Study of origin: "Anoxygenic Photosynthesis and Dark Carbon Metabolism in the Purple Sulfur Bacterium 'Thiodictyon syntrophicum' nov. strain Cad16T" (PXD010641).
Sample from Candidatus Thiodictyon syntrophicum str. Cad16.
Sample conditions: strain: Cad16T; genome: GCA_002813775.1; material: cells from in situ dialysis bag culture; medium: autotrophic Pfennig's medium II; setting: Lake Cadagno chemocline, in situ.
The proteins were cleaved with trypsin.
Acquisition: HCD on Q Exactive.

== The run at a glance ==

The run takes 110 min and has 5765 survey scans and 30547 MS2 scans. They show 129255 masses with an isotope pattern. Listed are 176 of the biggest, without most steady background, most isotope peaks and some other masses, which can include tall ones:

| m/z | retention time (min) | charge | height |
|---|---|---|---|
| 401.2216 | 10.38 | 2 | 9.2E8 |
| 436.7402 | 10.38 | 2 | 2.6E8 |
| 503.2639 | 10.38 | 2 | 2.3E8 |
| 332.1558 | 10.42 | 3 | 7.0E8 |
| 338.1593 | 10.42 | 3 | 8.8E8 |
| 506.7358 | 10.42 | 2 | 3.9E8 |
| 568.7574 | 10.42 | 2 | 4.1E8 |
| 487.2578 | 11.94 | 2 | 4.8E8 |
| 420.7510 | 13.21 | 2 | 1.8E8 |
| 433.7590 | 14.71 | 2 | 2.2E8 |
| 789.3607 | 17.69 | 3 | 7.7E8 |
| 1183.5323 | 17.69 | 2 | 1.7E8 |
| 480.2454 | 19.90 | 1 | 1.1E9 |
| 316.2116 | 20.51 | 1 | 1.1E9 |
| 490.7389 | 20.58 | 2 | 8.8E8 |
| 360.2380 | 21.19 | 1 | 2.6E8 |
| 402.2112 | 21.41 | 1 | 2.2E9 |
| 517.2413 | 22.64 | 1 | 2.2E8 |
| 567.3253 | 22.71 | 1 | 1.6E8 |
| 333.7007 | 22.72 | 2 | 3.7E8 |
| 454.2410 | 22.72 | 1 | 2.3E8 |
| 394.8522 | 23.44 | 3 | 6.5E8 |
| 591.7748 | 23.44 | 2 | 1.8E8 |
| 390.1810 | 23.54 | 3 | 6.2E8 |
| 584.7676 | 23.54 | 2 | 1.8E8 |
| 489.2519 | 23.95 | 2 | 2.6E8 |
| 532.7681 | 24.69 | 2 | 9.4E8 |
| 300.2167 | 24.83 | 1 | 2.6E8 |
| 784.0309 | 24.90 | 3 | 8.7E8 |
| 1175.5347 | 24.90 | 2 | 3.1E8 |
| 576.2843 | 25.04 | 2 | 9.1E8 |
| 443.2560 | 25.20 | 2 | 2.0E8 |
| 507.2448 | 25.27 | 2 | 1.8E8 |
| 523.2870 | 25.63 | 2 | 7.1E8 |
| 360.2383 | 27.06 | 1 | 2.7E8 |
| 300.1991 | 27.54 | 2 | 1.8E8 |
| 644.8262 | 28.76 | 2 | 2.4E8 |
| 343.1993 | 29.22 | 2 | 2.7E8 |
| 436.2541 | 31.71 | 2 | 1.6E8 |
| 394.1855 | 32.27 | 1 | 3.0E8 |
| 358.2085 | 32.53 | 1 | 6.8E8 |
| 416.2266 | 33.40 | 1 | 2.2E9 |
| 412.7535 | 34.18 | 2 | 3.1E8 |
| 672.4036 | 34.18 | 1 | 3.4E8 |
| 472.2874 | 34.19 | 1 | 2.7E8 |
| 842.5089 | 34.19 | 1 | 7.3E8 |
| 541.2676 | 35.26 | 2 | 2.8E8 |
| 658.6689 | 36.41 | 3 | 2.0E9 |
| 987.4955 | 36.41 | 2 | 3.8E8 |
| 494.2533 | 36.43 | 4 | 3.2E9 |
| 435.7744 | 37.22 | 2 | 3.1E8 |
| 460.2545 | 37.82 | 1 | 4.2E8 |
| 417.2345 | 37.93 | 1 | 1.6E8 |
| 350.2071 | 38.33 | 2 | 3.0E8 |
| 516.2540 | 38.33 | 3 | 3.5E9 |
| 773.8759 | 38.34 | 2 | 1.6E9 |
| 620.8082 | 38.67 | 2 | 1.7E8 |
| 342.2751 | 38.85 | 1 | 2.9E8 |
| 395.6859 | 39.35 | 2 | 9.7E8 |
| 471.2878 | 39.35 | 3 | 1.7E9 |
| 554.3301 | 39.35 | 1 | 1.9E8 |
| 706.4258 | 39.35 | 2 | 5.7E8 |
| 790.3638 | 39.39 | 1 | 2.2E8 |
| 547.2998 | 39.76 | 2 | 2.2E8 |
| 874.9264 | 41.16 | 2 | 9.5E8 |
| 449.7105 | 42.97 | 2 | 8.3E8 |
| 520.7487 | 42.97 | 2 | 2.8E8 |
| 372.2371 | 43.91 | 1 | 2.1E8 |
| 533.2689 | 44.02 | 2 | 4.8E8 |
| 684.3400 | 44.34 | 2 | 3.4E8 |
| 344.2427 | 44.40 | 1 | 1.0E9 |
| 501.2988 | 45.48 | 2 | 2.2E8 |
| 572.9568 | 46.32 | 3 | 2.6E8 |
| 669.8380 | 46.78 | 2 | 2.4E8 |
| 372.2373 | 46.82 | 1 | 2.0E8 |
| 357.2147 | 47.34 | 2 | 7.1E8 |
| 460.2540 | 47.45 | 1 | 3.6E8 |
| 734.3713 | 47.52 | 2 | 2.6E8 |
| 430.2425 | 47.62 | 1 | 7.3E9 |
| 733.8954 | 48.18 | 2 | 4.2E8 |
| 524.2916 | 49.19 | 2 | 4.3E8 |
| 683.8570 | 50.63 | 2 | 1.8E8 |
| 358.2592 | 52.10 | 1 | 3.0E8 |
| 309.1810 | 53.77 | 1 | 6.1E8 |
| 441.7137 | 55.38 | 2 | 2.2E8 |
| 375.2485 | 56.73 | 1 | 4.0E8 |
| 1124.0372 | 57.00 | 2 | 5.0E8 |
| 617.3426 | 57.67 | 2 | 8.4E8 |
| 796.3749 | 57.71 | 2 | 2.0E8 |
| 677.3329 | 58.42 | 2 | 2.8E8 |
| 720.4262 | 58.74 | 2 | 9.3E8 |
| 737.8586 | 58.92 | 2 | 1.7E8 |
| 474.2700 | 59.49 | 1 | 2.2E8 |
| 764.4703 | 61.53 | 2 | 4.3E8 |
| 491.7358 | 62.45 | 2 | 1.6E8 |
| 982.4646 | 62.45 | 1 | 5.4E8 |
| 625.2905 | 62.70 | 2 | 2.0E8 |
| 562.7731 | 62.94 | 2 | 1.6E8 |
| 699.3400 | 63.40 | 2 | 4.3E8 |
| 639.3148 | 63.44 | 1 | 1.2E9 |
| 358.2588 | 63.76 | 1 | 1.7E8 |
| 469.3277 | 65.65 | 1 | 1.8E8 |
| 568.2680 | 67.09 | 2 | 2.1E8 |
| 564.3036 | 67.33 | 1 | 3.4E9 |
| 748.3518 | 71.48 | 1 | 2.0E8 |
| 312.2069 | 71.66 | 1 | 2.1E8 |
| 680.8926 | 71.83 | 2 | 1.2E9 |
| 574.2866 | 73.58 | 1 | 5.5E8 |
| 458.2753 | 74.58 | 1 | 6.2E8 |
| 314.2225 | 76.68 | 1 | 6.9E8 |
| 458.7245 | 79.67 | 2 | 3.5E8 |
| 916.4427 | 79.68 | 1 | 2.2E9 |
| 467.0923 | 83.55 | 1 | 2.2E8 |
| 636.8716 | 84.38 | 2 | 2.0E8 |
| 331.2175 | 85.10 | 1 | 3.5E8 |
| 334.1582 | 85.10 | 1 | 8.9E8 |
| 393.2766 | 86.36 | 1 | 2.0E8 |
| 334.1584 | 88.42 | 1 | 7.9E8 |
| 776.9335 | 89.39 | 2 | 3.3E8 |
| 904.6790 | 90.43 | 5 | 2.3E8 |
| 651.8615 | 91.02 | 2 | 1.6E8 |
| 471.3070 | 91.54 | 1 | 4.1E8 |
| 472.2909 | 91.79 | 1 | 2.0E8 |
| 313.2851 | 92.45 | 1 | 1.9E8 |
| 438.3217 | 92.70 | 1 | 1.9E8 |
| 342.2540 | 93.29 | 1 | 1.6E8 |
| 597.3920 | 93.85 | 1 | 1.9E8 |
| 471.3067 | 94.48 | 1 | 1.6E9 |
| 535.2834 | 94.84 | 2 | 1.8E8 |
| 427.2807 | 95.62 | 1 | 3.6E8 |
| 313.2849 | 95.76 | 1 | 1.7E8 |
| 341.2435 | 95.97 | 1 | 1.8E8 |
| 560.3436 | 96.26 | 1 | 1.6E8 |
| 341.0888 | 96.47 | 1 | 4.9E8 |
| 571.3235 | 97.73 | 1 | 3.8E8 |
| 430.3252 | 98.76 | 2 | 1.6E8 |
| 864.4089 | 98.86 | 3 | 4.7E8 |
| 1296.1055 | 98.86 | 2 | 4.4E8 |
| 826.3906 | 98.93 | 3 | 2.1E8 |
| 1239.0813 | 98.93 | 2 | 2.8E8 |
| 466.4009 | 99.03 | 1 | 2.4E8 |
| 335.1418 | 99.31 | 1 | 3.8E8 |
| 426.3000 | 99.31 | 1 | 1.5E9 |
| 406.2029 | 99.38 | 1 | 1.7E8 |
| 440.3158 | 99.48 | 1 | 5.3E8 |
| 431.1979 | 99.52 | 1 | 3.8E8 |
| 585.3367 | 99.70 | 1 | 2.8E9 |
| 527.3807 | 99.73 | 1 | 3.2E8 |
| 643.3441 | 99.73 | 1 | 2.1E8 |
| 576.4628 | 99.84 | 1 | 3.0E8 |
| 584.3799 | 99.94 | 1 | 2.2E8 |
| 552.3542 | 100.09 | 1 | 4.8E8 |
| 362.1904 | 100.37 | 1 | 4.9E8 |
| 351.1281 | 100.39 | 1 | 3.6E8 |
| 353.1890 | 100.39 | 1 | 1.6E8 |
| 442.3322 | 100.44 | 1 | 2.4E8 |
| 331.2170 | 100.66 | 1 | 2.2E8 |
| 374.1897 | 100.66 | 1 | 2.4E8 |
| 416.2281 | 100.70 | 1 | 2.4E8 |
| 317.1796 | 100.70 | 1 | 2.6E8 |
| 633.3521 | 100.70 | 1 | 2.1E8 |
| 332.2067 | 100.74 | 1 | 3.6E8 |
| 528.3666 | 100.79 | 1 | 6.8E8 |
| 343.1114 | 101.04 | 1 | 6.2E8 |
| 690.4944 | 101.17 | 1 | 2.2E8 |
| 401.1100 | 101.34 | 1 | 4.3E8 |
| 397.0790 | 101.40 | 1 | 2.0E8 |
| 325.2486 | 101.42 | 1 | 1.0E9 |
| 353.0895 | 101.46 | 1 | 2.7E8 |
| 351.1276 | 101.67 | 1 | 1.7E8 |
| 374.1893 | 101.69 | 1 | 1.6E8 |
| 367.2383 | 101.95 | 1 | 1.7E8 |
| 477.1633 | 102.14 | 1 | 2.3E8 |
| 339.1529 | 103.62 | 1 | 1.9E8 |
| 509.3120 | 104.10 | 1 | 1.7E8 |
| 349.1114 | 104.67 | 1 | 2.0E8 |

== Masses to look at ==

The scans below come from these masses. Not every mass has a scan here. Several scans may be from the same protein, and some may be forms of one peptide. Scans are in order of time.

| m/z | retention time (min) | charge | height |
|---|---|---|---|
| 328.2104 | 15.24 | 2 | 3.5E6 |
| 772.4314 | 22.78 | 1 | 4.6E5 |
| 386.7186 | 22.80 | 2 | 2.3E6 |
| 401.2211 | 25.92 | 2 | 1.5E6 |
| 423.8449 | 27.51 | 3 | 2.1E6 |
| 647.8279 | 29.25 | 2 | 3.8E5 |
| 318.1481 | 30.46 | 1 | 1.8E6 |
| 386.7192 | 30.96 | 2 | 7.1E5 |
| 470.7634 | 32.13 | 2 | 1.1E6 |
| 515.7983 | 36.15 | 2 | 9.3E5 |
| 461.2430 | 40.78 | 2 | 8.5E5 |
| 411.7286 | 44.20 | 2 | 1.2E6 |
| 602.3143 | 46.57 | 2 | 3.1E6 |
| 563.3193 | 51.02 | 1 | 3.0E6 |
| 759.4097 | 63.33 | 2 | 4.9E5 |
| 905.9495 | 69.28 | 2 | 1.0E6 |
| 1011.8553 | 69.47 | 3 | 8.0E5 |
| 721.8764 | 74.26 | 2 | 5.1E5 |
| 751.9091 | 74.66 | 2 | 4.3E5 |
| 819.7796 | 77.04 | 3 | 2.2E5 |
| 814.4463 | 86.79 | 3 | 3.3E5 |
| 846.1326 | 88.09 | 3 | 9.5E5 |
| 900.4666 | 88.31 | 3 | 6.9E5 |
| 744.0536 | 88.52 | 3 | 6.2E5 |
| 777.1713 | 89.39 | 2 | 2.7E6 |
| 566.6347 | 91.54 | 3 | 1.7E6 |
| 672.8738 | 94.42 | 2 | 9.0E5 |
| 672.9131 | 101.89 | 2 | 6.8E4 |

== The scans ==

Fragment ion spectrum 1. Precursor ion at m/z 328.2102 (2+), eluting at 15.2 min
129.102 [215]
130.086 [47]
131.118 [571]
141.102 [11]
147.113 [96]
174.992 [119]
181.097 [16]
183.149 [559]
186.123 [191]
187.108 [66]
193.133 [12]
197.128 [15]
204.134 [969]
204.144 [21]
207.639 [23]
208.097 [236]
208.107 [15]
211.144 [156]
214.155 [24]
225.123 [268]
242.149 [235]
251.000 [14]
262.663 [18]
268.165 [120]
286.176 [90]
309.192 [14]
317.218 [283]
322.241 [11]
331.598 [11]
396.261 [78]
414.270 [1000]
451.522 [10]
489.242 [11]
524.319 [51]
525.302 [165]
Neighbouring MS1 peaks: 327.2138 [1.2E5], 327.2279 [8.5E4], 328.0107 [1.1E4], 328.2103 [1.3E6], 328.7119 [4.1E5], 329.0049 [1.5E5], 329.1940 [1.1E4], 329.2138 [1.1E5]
Interpreted peaks: no assignments
Sequence: unassigned

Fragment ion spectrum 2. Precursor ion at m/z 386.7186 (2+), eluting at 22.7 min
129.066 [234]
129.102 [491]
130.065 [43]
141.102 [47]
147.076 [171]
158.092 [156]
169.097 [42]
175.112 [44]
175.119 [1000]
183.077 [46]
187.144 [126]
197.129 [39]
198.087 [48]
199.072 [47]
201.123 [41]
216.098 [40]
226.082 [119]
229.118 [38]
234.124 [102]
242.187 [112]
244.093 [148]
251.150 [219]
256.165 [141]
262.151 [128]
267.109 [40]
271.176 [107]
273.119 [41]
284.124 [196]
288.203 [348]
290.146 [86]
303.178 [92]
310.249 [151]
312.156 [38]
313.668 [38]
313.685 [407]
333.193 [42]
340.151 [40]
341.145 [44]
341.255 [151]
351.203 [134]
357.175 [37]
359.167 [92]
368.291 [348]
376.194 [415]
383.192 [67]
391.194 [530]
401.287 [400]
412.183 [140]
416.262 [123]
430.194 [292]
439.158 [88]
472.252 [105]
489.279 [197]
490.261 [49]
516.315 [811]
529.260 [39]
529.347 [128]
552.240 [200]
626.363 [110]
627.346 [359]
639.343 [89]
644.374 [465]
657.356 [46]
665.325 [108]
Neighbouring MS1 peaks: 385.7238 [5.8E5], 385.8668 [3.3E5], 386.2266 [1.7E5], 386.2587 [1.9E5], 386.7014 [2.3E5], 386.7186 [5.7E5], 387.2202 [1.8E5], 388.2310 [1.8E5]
Interpreted peaks:
  129.066 b2+
  158.092 y1-NH3+
  175.119 y1+
  201.123 int DL-CO
  229.118 int DL
  244.093 int AGD
  271.176 y2-NH3+
  288.203 y2+
  313.685 y6-H2O++
  351.203 y7++
  357.175 int AGDL
  401.287 y3+
  516.315 y4+
  626.363 y6-H2O+
  627.346 y6-NH3+
  644.374 y6+
Sequence: AGAGDLLR
How sure: 99%

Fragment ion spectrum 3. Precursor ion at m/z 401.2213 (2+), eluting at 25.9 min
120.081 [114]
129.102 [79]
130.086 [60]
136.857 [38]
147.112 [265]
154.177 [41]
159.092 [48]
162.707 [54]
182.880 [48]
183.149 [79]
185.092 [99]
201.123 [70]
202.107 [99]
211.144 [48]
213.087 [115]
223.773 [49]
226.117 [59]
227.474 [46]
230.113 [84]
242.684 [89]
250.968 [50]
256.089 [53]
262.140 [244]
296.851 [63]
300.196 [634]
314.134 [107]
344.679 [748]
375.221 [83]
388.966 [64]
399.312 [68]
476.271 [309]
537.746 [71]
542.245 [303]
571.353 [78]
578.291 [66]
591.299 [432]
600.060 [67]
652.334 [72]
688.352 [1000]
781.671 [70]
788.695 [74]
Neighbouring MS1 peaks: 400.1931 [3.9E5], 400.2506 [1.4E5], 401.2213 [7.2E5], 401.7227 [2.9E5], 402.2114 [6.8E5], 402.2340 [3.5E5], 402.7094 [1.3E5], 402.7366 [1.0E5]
Interpreted peaks:
  129.102 y1-H2O+
  130.086 y1-NH3+
  147.112 y1+
  183.149 a2+
  185.092 int PD-CO
  211.144 b2+
  213.087 int PD
  262.140 y2+
  314.134 int PDT
  344.679 y6++
  375.221 y3+
  476.271 y4+
  542.245 int PDTLD
  591.299 y5+
  688.352 y6+
Sequence: LPDTLDK
How sure: 99%

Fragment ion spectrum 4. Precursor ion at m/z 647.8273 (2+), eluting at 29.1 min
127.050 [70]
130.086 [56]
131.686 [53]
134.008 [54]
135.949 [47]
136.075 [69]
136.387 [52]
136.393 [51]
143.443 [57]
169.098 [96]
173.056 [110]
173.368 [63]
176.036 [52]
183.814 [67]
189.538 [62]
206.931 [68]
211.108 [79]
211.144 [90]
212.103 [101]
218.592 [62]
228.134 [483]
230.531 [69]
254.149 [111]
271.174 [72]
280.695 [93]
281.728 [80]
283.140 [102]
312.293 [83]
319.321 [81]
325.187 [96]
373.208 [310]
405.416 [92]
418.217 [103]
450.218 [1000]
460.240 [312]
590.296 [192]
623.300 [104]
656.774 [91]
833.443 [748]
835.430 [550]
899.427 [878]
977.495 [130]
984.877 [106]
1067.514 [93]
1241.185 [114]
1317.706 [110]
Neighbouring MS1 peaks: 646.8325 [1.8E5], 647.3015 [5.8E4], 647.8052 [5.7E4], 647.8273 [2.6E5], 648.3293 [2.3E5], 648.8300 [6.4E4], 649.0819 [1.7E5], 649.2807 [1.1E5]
Interpreted peaks:
  130.086 y1-NH3+
  211.108 b2-NH3+
  228.134 b2+
  283.140 int NPA
  325.187 b3+
  418.217 y8-CH4SO++
  450.218 y8++
  590.296 y5+
  835.430 y8-CH4SO+
  899.427 y8+
  1067.514 y10+
Sequence: LNPAPPDPM[Oxidation]QAK
How sure: 90%

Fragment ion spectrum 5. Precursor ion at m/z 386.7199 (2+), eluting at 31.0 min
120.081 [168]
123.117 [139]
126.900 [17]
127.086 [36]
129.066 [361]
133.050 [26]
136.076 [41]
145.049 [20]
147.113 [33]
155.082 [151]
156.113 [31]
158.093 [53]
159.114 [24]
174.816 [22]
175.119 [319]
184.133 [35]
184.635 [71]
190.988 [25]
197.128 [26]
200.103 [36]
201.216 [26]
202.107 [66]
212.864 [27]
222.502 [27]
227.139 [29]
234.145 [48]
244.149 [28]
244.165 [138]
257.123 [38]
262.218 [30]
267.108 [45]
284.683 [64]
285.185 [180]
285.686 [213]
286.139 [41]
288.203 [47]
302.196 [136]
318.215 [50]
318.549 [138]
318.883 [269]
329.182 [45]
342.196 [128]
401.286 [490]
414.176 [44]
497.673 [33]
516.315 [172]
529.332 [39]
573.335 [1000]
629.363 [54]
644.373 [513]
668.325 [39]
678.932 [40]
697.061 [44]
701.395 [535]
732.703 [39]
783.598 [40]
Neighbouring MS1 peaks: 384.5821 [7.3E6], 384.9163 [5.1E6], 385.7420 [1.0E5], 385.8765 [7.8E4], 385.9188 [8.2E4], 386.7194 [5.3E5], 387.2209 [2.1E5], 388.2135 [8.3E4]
The same precursor as scan 2, but 8 min later. The peaks in common include scan 2's b2+, y1+, y2+, y3+, y4+ and y6+.
Interpreted peaks:
  129.066 b2+
  158.093 y1-NH3+
  175.119 y1+
  200.103 b3+
  257.123 b4+
  286.139 int GDL
  288.203 y2+
  342.196 y7-H2O++
  401.286 y3+
  516.315 y4+
  573.335 y5+
  644.373 y6+
  701.395 y7+
Sequence: AGAGDLLR
How sure: 99%

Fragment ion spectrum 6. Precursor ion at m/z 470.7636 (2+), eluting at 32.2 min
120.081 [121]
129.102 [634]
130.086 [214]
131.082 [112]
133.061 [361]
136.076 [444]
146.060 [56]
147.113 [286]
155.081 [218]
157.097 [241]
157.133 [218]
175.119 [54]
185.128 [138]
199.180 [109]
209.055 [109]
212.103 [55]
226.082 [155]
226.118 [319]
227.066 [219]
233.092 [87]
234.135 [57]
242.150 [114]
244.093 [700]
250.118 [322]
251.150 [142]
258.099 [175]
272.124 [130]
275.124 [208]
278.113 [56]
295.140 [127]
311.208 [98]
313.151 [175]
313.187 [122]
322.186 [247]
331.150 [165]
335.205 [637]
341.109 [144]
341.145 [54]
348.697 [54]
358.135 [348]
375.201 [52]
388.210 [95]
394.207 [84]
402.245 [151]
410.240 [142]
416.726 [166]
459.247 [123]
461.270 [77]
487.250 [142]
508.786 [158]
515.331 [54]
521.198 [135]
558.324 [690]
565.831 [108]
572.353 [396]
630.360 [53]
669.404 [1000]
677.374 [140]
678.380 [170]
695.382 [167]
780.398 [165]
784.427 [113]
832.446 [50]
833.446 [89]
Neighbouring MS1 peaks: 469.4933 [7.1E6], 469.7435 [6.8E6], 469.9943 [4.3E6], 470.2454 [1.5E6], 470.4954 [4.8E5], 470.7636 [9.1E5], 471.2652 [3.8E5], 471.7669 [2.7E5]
Interpreted peaks:
  129.102 a2+
  157.097 b2+
  175.119 y1+
  272.124 b3+
  335.205 y6++
  402.245 y3+
  515.331 y4+
  572.353 y5+
  669.404 y6+
  784.427 y7+
Sequence: GVDPGLQVR
How sure: 99%

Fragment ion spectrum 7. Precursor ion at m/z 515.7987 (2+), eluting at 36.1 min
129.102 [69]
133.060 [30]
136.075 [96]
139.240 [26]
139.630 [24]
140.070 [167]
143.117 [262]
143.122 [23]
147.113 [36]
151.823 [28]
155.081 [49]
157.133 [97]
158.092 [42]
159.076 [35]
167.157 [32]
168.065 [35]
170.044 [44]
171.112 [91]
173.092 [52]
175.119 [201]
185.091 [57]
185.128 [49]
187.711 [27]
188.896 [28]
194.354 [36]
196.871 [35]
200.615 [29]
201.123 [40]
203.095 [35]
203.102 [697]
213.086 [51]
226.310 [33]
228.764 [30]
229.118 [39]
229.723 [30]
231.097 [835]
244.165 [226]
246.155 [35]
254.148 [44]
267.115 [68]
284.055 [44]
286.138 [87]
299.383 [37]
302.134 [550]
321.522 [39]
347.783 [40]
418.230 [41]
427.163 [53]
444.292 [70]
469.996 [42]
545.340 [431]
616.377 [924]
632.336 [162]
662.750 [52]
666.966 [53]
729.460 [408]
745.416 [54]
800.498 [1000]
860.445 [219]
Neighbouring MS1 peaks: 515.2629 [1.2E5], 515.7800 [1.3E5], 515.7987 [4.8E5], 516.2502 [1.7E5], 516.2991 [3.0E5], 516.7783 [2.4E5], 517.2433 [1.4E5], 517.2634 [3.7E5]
Interpreted peaks:
  143.117 int VA-CO
  155.081 int AT-H2O
  157.133 int AI-CO
  158.092 y1-NH3+
  171.112 int VA
  173.092 int AT
  175.119 y1+
  185.128 int AI
  201.123 int TV
  203.102 a2+
  213.086 b2-H2O+
  231.097 b2+
  246.155 y2+
  302.134 b3+
  444.292 y4+
  545.340 y5+
  616.377 y6+
  729.460 y7+
  800.498 y8+
Sequence: TEAIATVVAR
How sure: 99%

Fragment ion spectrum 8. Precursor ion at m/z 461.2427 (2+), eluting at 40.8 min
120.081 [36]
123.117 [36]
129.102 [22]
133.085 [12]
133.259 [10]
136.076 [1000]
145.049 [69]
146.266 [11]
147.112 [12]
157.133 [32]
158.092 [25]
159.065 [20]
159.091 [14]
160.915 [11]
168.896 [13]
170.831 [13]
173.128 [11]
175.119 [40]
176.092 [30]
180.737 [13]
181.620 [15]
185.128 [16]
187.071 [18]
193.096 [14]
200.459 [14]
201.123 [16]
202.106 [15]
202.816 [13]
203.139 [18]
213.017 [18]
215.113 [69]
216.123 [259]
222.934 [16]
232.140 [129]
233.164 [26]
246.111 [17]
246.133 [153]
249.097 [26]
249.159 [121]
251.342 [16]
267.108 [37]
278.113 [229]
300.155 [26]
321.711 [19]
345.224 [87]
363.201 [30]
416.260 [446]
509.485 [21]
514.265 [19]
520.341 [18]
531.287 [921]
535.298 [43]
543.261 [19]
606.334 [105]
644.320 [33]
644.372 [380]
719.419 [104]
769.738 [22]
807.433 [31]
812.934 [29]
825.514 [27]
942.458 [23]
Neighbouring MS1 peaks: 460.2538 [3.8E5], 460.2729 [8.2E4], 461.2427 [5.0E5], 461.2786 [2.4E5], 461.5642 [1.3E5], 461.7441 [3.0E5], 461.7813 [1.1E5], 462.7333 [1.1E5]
Interpreted peaks:
  136.076 Imm-Y
  157.133 int AI-CO
  158.092 y1-NH3+
  175.119 y1+
  185.128 int AI
  187.071 int DA
  215.113 y2-NH3+
  232.140 y2+
  278.113 b3+
  300.155 int IDA
  345.224 y3+
  416.260 y4+
  514.265 y5-NH3+
  531.287 y5+
  644.372 y6+
  807.433 y7+
Sequence: GGYIDAIGR
How sure: 99%

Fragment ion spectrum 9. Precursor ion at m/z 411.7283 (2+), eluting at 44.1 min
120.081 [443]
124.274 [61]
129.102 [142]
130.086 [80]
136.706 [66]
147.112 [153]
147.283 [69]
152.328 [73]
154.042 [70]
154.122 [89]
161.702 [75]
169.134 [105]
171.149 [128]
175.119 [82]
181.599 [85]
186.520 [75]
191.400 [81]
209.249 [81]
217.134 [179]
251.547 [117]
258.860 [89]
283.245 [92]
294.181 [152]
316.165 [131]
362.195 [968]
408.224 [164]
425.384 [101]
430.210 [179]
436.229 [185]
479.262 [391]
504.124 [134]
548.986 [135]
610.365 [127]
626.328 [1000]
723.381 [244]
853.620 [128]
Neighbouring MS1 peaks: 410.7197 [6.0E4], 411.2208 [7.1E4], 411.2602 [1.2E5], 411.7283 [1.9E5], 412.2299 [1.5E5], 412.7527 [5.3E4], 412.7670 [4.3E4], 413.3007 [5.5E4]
Interpreted peaks:
  120.081 Imm-F
  129.102 y1-H2O+
  130.086 y1-NH3+
  147.112 y1+
  169.134 a2+
  294.181 y2+
  316.165 int PFA
  362.195 y6++
  408.224 y3+
  430.210 int PFAN
  479.262 y4+
  626.328 y5+
  723.381 y6+
Sequence: VPFANFK
How sure: 99%

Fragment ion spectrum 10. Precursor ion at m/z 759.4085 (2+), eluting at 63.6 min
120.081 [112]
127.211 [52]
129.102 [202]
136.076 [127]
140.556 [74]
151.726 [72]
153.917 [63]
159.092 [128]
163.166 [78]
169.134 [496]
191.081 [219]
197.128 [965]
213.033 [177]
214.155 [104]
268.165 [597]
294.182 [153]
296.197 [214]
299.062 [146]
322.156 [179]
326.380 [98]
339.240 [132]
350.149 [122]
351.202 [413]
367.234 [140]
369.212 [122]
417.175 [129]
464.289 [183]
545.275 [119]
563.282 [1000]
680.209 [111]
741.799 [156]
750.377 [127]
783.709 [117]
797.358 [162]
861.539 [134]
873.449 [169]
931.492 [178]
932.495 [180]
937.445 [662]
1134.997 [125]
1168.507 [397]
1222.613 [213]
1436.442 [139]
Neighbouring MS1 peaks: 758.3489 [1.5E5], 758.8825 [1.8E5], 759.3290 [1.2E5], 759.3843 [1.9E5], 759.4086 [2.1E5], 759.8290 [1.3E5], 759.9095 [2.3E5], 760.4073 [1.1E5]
Interpreted peaks:
  120.081 Imm-F
  129.102 y1-H2O+
  169.134 a2+
  197.128 b2+
  268.165 int PVA
  294.182 y2+
  296.197 b3+
  339.240 a4+
  367.234 b4+
  369.212 int PVAT
  417.175 int PGDF
  545.275 y5-H2O+
  563.282 y5+
  873.449 y9-CH4SO+
  937.445 y9+
  1222.613 y12+
Sequence: VPVATIGAVM[Oxidation]PGDFK
How sure: 90%

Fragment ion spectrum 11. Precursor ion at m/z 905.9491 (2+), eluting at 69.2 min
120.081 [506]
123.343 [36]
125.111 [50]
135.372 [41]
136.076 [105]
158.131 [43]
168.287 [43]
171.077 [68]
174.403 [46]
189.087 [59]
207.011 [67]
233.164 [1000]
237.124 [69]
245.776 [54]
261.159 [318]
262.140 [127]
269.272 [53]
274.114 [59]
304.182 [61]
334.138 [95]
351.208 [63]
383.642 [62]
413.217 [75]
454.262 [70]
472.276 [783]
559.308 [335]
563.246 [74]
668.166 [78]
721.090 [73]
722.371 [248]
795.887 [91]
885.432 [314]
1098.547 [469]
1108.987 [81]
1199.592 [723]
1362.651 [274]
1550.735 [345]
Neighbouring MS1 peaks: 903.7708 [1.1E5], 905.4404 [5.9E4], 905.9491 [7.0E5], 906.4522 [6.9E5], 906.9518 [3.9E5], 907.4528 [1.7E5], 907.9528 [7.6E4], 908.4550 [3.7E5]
Interpreted peaks:
  120.081 Imm-F
  136.076 Imm-Y
  171.077 int ST-H2O
  189.087 int ST
  233.164 a2+
  261.159 b2+
  262.140 y2+
  454.262 y4-H2O+
  472.276 y4+
  559.308 y5+
  722.371 y6+
  885.432 y7+
  1098.547 y10+
  1199.592 y11+
  1362.651 y12+
  1550.735 y14+
Sequence: FISTYTGGVYYSPIDK
How sure: 99%

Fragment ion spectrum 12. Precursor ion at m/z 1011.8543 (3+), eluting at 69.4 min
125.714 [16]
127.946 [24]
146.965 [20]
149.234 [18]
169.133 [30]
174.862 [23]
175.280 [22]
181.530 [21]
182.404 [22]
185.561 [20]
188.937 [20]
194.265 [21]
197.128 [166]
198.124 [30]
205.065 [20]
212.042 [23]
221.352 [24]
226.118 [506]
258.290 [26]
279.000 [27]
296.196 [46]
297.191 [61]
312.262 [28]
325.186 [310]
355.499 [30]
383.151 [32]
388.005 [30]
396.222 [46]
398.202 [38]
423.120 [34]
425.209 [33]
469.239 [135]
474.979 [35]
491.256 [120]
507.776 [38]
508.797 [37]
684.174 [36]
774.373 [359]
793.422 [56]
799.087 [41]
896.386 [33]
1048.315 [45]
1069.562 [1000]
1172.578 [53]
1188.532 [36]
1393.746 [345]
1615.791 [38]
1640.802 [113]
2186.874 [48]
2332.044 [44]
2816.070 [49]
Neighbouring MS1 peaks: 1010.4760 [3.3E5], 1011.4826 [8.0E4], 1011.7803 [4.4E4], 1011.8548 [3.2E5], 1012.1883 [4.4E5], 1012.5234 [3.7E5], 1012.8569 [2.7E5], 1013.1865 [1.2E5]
Interpreted peaks:
  169.133 int VP-CO
  197.128 int VP
  198.124 a3+
  226.118 b3+
  296.196 int VPV
  297.191 a4+
  325.186 b4+
  396.222 int APQV
  398.202 int PTGAA
  469.239 int PTGAAA
  491.256 y5+
  774.373 y8+
  1069.562 y11+
  1172.578 b12+
  1393.746 y14+
  1640.802 b18+
Sequence: GPAVTLSESQTTPTGAAAPQVPVVPADSATGR
How sure: 60%

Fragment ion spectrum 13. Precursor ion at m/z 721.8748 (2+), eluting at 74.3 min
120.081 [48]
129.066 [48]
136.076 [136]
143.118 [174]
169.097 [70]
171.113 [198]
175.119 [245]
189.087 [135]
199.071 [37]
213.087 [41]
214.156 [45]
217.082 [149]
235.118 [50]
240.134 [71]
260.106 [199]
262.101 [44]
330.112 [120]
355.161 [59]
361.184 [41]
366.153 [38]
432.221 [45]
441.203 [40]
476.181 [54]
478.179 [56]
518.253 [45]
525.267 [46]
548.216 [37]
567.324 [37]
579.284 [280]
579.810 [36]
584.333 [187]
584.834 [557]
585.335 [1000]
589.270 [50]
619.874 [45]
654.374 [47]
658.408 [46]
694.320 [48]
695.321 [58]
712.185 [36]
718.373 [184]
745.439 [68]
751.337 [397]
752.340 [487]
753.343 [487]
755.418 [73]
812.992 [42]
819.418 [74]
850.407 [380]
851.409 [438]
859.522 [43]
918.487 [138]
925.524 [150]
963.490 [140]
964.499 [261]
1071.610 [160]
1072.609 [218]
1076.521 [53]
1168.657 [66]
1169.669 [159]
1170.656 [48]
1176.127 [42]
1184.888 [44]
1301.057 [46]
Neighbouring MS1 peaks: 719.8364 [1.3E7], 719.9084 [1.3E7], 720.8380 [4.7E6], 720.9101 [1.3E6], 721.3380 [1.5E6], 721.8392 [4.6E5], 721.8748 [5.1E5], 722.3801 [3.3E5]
Interpreted peaks:
  143.118 a2+
  171.113 b2+
  175.119 y1+
  525.267 b6+
  654.374 y5-CH4SO+
  718.373 y5+
  755.418 y6-CH4SO+
  819.418 y6+
  918.487 y7+
  925.524 y8-CH4SO+
Sequence: GIDPAAVTPLWM[Oxidation]R
How sure: 40%

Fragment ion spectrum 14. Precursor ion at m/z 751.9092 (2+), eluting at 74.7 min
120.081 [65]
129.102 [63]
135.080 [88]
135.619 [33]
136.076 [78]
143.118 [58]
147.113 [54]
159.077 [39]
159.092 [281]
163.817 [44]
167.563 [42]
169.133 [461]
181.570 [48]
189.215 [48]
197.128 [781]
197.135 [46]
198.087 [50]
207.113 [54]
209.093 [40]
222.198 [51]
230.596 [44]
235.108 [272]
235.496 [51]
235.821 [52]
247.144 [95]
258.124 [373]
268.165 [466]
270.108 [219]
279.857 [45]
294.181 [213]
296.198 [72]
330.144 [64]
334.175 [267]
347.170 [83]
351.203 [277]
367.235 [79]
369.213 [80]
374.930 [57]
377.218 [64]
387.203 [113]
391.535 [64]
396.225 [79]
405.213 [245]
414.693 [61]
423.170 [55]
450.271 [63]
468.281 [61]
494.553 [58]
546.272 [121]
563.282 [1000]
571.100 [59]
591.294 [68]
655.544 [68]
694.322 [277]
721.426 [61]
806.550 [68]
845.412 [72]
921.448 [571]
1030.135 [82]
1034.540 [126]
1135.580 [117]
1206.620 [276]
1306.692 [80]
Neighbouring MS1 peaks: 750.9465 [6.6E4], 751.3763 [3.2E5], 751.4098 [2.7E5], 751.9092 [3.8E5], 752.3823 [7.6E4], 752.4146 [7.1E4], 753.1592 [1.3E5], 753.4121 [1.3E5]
Interpreted peaks:
  120.081 Imm-F
  129.102 y1-H2O+
  147.113 y1+
  169.133 a2+
  197.128 b2+
  268.165 int PVA
  270.108 int PGD
  294.181 y2+
  296.198 b3+
  367.235 b4+
  369.213 int PVAT
  450.271 b5-H2O+
  468.281 b5+
  563.282 y5+
  694.322 y6+
  921.448 y9+
  1034.540 y10+
  1135.580 y11+
  1206.620 y12+
Sequence: VPVATIGAVMPGDFK as its M+1 isotope
How sure: 99%

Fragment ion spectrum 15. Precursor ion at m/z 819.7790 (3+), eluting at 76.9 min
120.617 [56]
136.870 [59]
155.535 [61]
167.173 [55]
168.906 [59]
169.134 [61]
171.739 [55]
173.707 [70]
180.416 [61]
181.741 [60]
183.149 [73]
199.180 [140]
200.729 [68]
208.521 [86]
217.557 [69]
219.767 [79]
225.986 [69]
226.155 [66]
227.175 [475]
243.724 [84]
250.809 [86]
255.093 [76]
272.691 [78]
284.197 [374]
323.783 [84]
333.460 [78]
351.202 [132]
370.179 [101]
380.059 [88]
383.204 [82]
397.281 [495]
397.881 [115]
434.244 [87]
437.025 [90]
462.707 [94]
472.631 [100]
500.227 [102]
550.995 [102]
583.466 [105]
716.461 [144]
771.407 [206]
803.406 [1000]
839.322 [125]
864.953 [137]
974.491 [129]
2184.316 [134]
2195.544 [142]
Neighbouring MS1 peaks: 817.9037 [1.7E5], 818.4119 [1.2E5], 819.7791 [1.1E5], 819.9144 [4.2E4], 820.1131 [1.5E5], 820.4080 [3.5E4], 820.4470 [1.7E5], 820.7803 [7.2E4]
Interpreted peaks:
  199.180 a2+
  227.175 b2+
  284.197 int LVA
  351.202 int PGPV
  397.281 b4+
  771.407 y15-CH4SO++
  803.406 y15++
  974.491 y19++
Sequence: LLVAIVGGEPGPVVDM[Oxidation]TAAEHLPR
How sure: 60%

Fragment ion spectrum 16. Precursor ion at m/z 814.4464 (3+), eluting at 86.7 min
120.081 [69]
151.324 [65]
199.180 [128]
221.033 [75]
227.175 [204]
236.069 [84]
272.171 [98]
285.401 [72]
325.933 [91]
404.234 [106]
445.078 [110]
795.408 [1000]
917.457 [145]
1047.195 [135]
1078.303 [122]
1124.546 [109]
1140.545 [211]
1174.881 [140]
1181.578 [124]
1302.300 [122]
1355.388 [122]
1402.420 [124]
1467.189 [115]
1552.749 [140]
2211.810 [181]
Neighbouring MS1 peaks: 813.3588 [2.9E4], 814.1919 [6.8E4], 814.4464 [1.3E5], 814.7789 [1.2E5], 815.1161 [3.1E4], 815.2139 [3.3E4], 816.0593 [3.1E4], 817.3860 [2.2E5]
Interpreted peaks:
  199.180 a2+
  227.175 b2+
  272.171 y2+
  795.408 y15++
  1140.545 y10+
Sequence: LLVAIVGGEPGPVVDMTAAEHLPR
How sure: 60%

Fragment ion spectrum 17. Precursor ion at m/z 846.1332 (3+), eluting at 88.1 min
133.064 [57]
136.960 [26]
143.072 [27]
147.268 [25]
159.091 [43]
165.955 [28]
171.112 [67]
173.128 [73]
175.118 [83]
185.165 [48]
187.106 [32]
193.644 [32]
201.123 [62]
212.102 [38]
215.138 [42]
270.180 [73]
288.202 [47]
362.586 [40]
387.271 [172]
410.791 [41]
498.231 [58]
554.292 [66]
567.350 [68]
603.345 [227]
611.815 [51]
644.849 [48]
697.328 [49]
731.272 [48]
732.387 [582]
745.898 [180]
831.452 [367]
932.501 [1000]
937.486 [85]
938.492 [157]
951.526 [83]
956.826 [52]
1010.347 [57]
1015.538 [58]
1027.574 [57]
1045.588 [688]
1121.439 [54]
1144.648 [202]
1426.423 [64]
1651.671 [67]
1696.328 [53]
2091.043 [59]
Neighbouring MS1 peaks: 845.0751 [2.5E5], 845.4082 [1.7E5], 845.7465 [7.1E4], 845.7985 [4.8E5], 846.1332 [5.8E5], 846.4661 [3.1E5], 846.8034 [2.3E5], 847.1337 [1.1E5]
Interpreted peaks:
  171.112 b2+
  173.128 int SL-CO
  175.118 y1+
  201.123 int SL
  215.138 int IT
  270.180 b3+
  288.202 y2+
  387.271 y3+
  554.292 int PSLGAQ
  567.350 b6+
  603.345 y5+
  732.387 y6+
  831.452 y7+
  932.501 y8+
  951.526 b11+
  1027.574 y9-H2O+
  1045.588 y9+
  1144.648 y10+
Sequence: IGVPSLGAQAGPTGGQVITVETDVLR as its M+1 isotope
How sure: 99%

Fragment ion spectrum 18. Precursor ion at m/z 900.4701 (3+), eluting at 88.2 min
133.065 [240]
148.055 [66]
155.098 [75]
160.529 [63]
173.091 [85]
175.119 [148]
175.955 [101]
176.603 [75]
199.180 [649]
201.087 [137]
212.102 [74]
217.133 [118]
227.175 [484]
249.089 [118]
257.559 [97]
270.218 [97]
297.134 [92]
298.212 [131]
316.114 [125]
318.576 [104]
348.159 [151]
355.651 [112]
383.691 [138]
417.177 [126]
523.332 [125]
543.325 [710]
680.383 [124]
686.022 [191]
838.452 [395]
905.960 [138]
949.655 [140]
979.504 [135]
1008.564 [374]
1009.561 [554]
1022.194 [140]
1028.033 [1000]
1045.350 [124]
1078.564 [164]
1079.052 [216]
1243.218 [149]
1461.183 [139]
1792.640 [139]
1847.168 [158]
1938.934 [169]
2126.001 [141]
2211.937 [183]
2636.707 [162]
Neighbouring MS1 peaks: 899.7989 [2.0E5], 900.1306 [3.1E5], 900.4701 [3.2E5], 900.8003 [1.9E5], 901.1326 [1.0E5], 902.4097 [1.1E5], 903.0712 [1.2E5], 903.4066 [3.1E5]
Interpreted peaks: no assignments
Sequence: none found

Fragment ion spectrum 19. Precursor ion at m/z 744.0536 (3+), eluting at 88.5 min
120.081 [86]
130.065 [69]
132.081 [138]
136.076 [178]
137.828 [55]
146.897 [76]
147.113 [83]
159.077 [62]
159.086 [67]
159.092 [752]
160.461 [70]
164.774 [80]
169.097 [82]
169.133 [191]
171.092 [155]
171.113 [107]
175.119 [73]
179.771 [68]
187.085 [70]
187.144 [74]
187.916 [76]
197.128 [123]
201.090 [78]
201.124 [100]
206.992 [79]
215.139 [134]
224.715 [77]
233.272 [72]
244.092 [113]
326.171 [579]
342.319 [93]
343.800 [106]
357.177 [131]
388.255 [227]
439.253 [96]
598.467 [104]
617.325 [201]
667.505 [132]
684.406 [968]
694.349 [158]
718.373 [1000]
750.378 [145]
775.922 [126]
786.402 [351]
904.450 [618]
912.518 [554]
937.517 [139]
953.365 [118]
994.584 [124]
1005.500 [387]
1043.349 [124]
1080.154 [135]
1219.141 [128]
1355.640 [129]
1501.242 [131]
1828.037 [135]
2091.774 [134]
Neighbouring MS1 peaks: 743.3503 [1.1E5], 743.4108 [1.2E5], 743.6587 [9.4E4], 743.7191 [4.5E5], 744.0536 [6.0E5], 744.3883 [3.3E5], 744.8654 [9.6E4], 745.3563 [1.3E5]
Interpreted peaks:
  147.113 y1+
  159.092 Imm-W
  171.113 b2+
  244.092 int GAD
  326.171 int PVE
  357.177 b4+
  388.255 y4+
  439.253 int LPVE
  617.325 y6+
  718.373 y7+
  786.402 b8+
  904.450 y8+
  1005.500 y9+
Sequence: LGADQSTLPVELTWTNDAGIK as its M+1 isotope
How sure: 90%

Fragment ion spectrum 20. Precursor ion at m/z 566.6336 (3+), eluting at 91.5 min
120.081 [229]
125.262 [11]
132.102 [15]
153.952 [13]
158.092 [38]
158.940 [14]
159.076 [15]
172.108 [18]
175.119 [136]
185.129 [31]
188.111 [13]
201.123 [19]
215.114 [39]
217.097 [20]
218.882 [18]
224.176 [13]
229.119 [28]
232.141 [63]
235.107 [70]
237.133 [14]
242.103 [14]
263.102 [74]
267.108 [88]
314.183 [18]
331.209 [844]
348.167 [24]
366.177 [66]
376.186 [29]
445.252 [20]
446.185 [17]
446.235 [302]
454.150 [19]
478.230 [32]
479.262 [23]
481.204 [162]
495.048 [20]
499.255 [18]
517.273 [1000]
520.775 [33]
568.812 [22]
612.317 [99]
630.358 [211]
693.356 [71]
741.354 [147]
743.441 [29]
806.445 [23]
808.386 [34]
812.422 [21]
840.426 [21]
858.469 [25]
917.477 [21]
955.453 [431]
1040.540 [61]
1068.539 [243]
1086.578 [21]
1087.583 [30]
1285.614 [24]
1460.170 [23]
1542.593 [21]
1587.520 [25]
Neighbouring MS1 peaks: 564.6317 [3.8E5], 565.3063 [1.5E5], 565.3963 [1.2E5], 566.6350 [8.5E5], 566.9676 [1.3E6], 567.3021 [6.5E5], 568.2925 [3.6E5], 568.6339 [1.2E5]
Interpreted peaks:
  120.081 Imm-F
  158.092 y1-NH3+
  175.119 y1+
  185.129 int IA
  201.123 int DL-CO
  215.114 y2-NH3+
  229.119 int DL
  232.141 y2+
  235.107 a2+
  237.133 int VH
  263.102 b2+
  267.108 int HE
  314.183 y3-NH3+
  331.209 y3+
  348.167 int VHE-H2O
  366.177 int VHE
  376.186 b3+
  446.235 y4+
  478.230 b8++
  479.262 int LVHE
  481.204 int HEVD
  517.273 y5+
  612.317 b5+
  630.358 y6+
  741.354 b6+
  743.441 y7+
  840.426 b7+
  858.469 y8+
  955.453 b8+
  1040.540 a9+
  1068.539 b9+
  1086.578 y10+
Sequence: FDLVHEVDLIADVGR
How sure: 99%

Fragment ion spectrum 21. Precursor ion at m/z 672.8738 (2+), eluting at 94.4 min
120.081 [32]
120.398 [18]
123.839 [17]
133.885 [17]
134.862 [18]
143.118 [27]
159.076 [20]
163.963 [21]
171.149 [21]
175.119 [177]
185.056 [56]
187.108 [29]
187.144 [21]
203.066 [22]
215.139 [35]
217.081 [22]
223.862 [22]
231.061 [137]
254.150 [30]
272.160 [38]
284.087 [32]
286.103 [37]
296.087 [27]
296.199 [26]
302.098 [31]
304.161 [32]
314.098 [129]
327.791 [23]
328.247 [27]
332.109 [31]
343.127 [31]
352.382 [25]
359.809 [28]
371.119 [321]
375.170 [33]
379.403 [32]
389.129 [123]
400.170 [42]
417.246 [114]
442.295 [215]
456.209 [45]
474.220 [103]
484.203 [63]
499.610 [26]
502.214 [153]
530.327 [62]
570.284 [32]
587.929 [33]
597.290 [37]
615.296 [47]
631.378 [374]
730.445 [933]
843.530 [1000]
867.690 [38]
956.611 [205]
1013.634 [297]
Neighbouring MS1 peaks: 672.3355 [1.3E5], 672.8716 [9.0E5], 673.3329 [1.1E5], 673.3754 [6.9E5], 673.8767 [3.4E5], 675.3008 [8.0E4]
Interpreted peaks:
  159.076 int TG
  175.119 y1+
  187.144 int TL-CO
  203.066 a2+
  215.139 int TL
  217.081 int DT
  231.061 b2+
  254.150 int TGL-H2O
  272.160 int TGL
  304.161 y2+
  314.098 b3-H2O+
  332.109 b3+
  371.119 b4-H2O+
  389.129 b4+
  417.246 y3+
  474.220 a5+
  484.203 b5-H2O+
  502.214 b5+
  530.327 y4+
  597.290 b6-H2O+
  615.296 b6+
  631.378 y5+
  730.445 y6+
  843.530 y7+
  956.611 y8+
  1013.634 y9+
Sequence: DDTGLIVTLLER
How sure: 99%

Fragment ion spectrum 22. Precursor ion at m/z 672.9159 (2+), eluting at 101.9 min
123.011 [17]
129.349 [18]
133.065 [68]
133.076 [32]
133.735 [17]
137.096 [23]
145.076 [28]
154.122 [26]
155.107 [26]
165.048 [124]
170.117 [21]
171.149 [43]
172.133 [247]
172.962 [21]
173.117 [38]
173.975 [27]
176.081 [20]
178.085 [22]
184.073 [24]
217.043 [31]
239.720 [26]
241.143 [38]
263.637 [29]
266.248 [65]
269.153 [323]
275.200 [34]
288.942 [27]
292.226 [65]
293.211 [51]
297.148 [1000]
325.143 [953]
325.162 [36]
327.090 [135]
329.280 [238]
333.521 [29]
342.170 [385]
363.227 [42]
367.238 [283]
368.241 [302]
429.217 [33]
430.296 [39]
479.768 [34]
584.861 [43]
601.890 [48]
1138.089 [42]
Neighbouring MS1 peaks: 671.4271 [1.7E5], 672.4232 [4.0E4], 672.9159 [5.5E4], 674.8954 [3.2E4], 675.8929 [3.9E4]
Interpreted peaks: no assignments
Sequence: no peptide assigned

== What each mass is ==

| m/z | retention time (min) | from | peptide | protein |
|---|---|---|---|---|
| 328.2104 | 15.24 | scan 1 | not assigned | - |
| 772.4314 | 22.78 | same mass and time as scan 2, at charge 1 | AGAGDLLR | pheT |
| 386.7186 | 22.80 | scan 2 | AGAGDLLR | pheT |
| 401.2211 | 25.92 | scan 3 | LPDTLDK | yidC |
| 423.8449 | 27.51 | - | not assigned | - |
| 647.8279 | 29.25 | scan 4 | LNPAPPDPM[Oxidation]QAK | yidC |
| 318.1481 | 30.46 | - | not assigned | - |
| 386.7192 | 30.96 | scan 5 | AGAGDLLR | pheT |
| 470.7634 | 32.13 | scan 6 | GVDPGLQVR | pheT |
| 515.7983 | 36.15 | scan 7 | TEAIATVVAR | Sodium-independent anion transporter (A0A2K8UA75) |
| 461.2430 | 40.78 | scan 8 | GGYIDAIGR | Sodium-independent anion transporter (A0A2K8UA75) |
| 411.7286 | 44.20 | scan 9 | VPFANFK | yidC |
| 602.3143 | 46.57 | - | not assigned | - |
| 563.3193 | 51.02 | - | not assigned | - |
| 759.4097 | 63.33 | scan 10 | VPVATIGAVM[Oxidation]PGDFK | pheT |
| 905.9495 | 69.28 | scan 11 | FISTYTGGVYYSPIDK | yidC |
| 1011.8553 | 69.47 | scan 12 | GPAVTLSESQTTPTGAAAPQVPVVPADSATGR (uncertain) | yidC, if the peptide is right |
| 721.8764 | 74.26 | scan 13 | GIDPAAVTPLWM[Oxidation]R (only a guess) | pheT, if the peptide is right |
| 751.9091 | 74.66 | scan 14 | VPVATIGAVMPGDFK as its M+1 isotope | pheT |
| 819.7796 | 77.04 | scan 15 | LLVAIVGGEPGPVVDM[Oxidation]TAAEHLPR (uncertain) | pheT, if the peptide is right |
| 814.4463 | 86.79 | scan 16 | LLVAIVGGEPGPVVDMTAAEHLPR (uncertain) | pheT, if the peptide is right |
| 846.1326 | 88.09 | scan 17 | IGVPSLGAQAGPTGGQVITVETDVLR as its M+1 isotope | yidC |
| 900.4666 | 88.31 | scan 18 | not assigned | - |
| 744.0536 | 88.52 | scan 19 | LGADQSTLPVELTWTNDAGIK as its M+1 isotope | yidC |
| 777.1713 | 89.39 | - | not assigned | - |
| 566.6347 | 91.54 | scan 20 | FDLVHEVDLIADVGR | pheT |
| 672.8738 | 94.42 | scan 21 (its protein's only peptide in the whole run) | DDTGLIVTLLER | Uncharacterized protein (A0A2K8U6X7) (rests on one peptide) |
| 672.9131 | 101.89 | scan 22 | not assigned | - |

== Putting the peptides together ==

- Scans 2, 5, 6, 10, 14 and 20: 4 peptides of Phenylalanine--tRNA ligase beta subunit (pheT, A0A2K8UDP3, Candidatus Thiodictyon). These scans cover residues 90-104, 363-371, 453-467 and 726-733 of its 792 residues. Scans 13, 15 and 16 may belong here too.
- Scans 3, 4, 9, 11, 17 and 19: 6 peptides of Membrane protein insertase YidC (yidC, A0A2K8UGD0, Candidatus Thiodictyon). These scans cover residues 65-90, 162-182, 231-246, 250-256, 335-341 and 503-514 of its 565 residues. Scan 12 may belong here too.
- Scans 7 and 8: 2 peptides of Sodium-independent anion transporter (THSYN_14085, A0A2K8UA75, Candidatus Thiodictyon). These scans cover residues 555-563 and 571-580 of its 617 residues.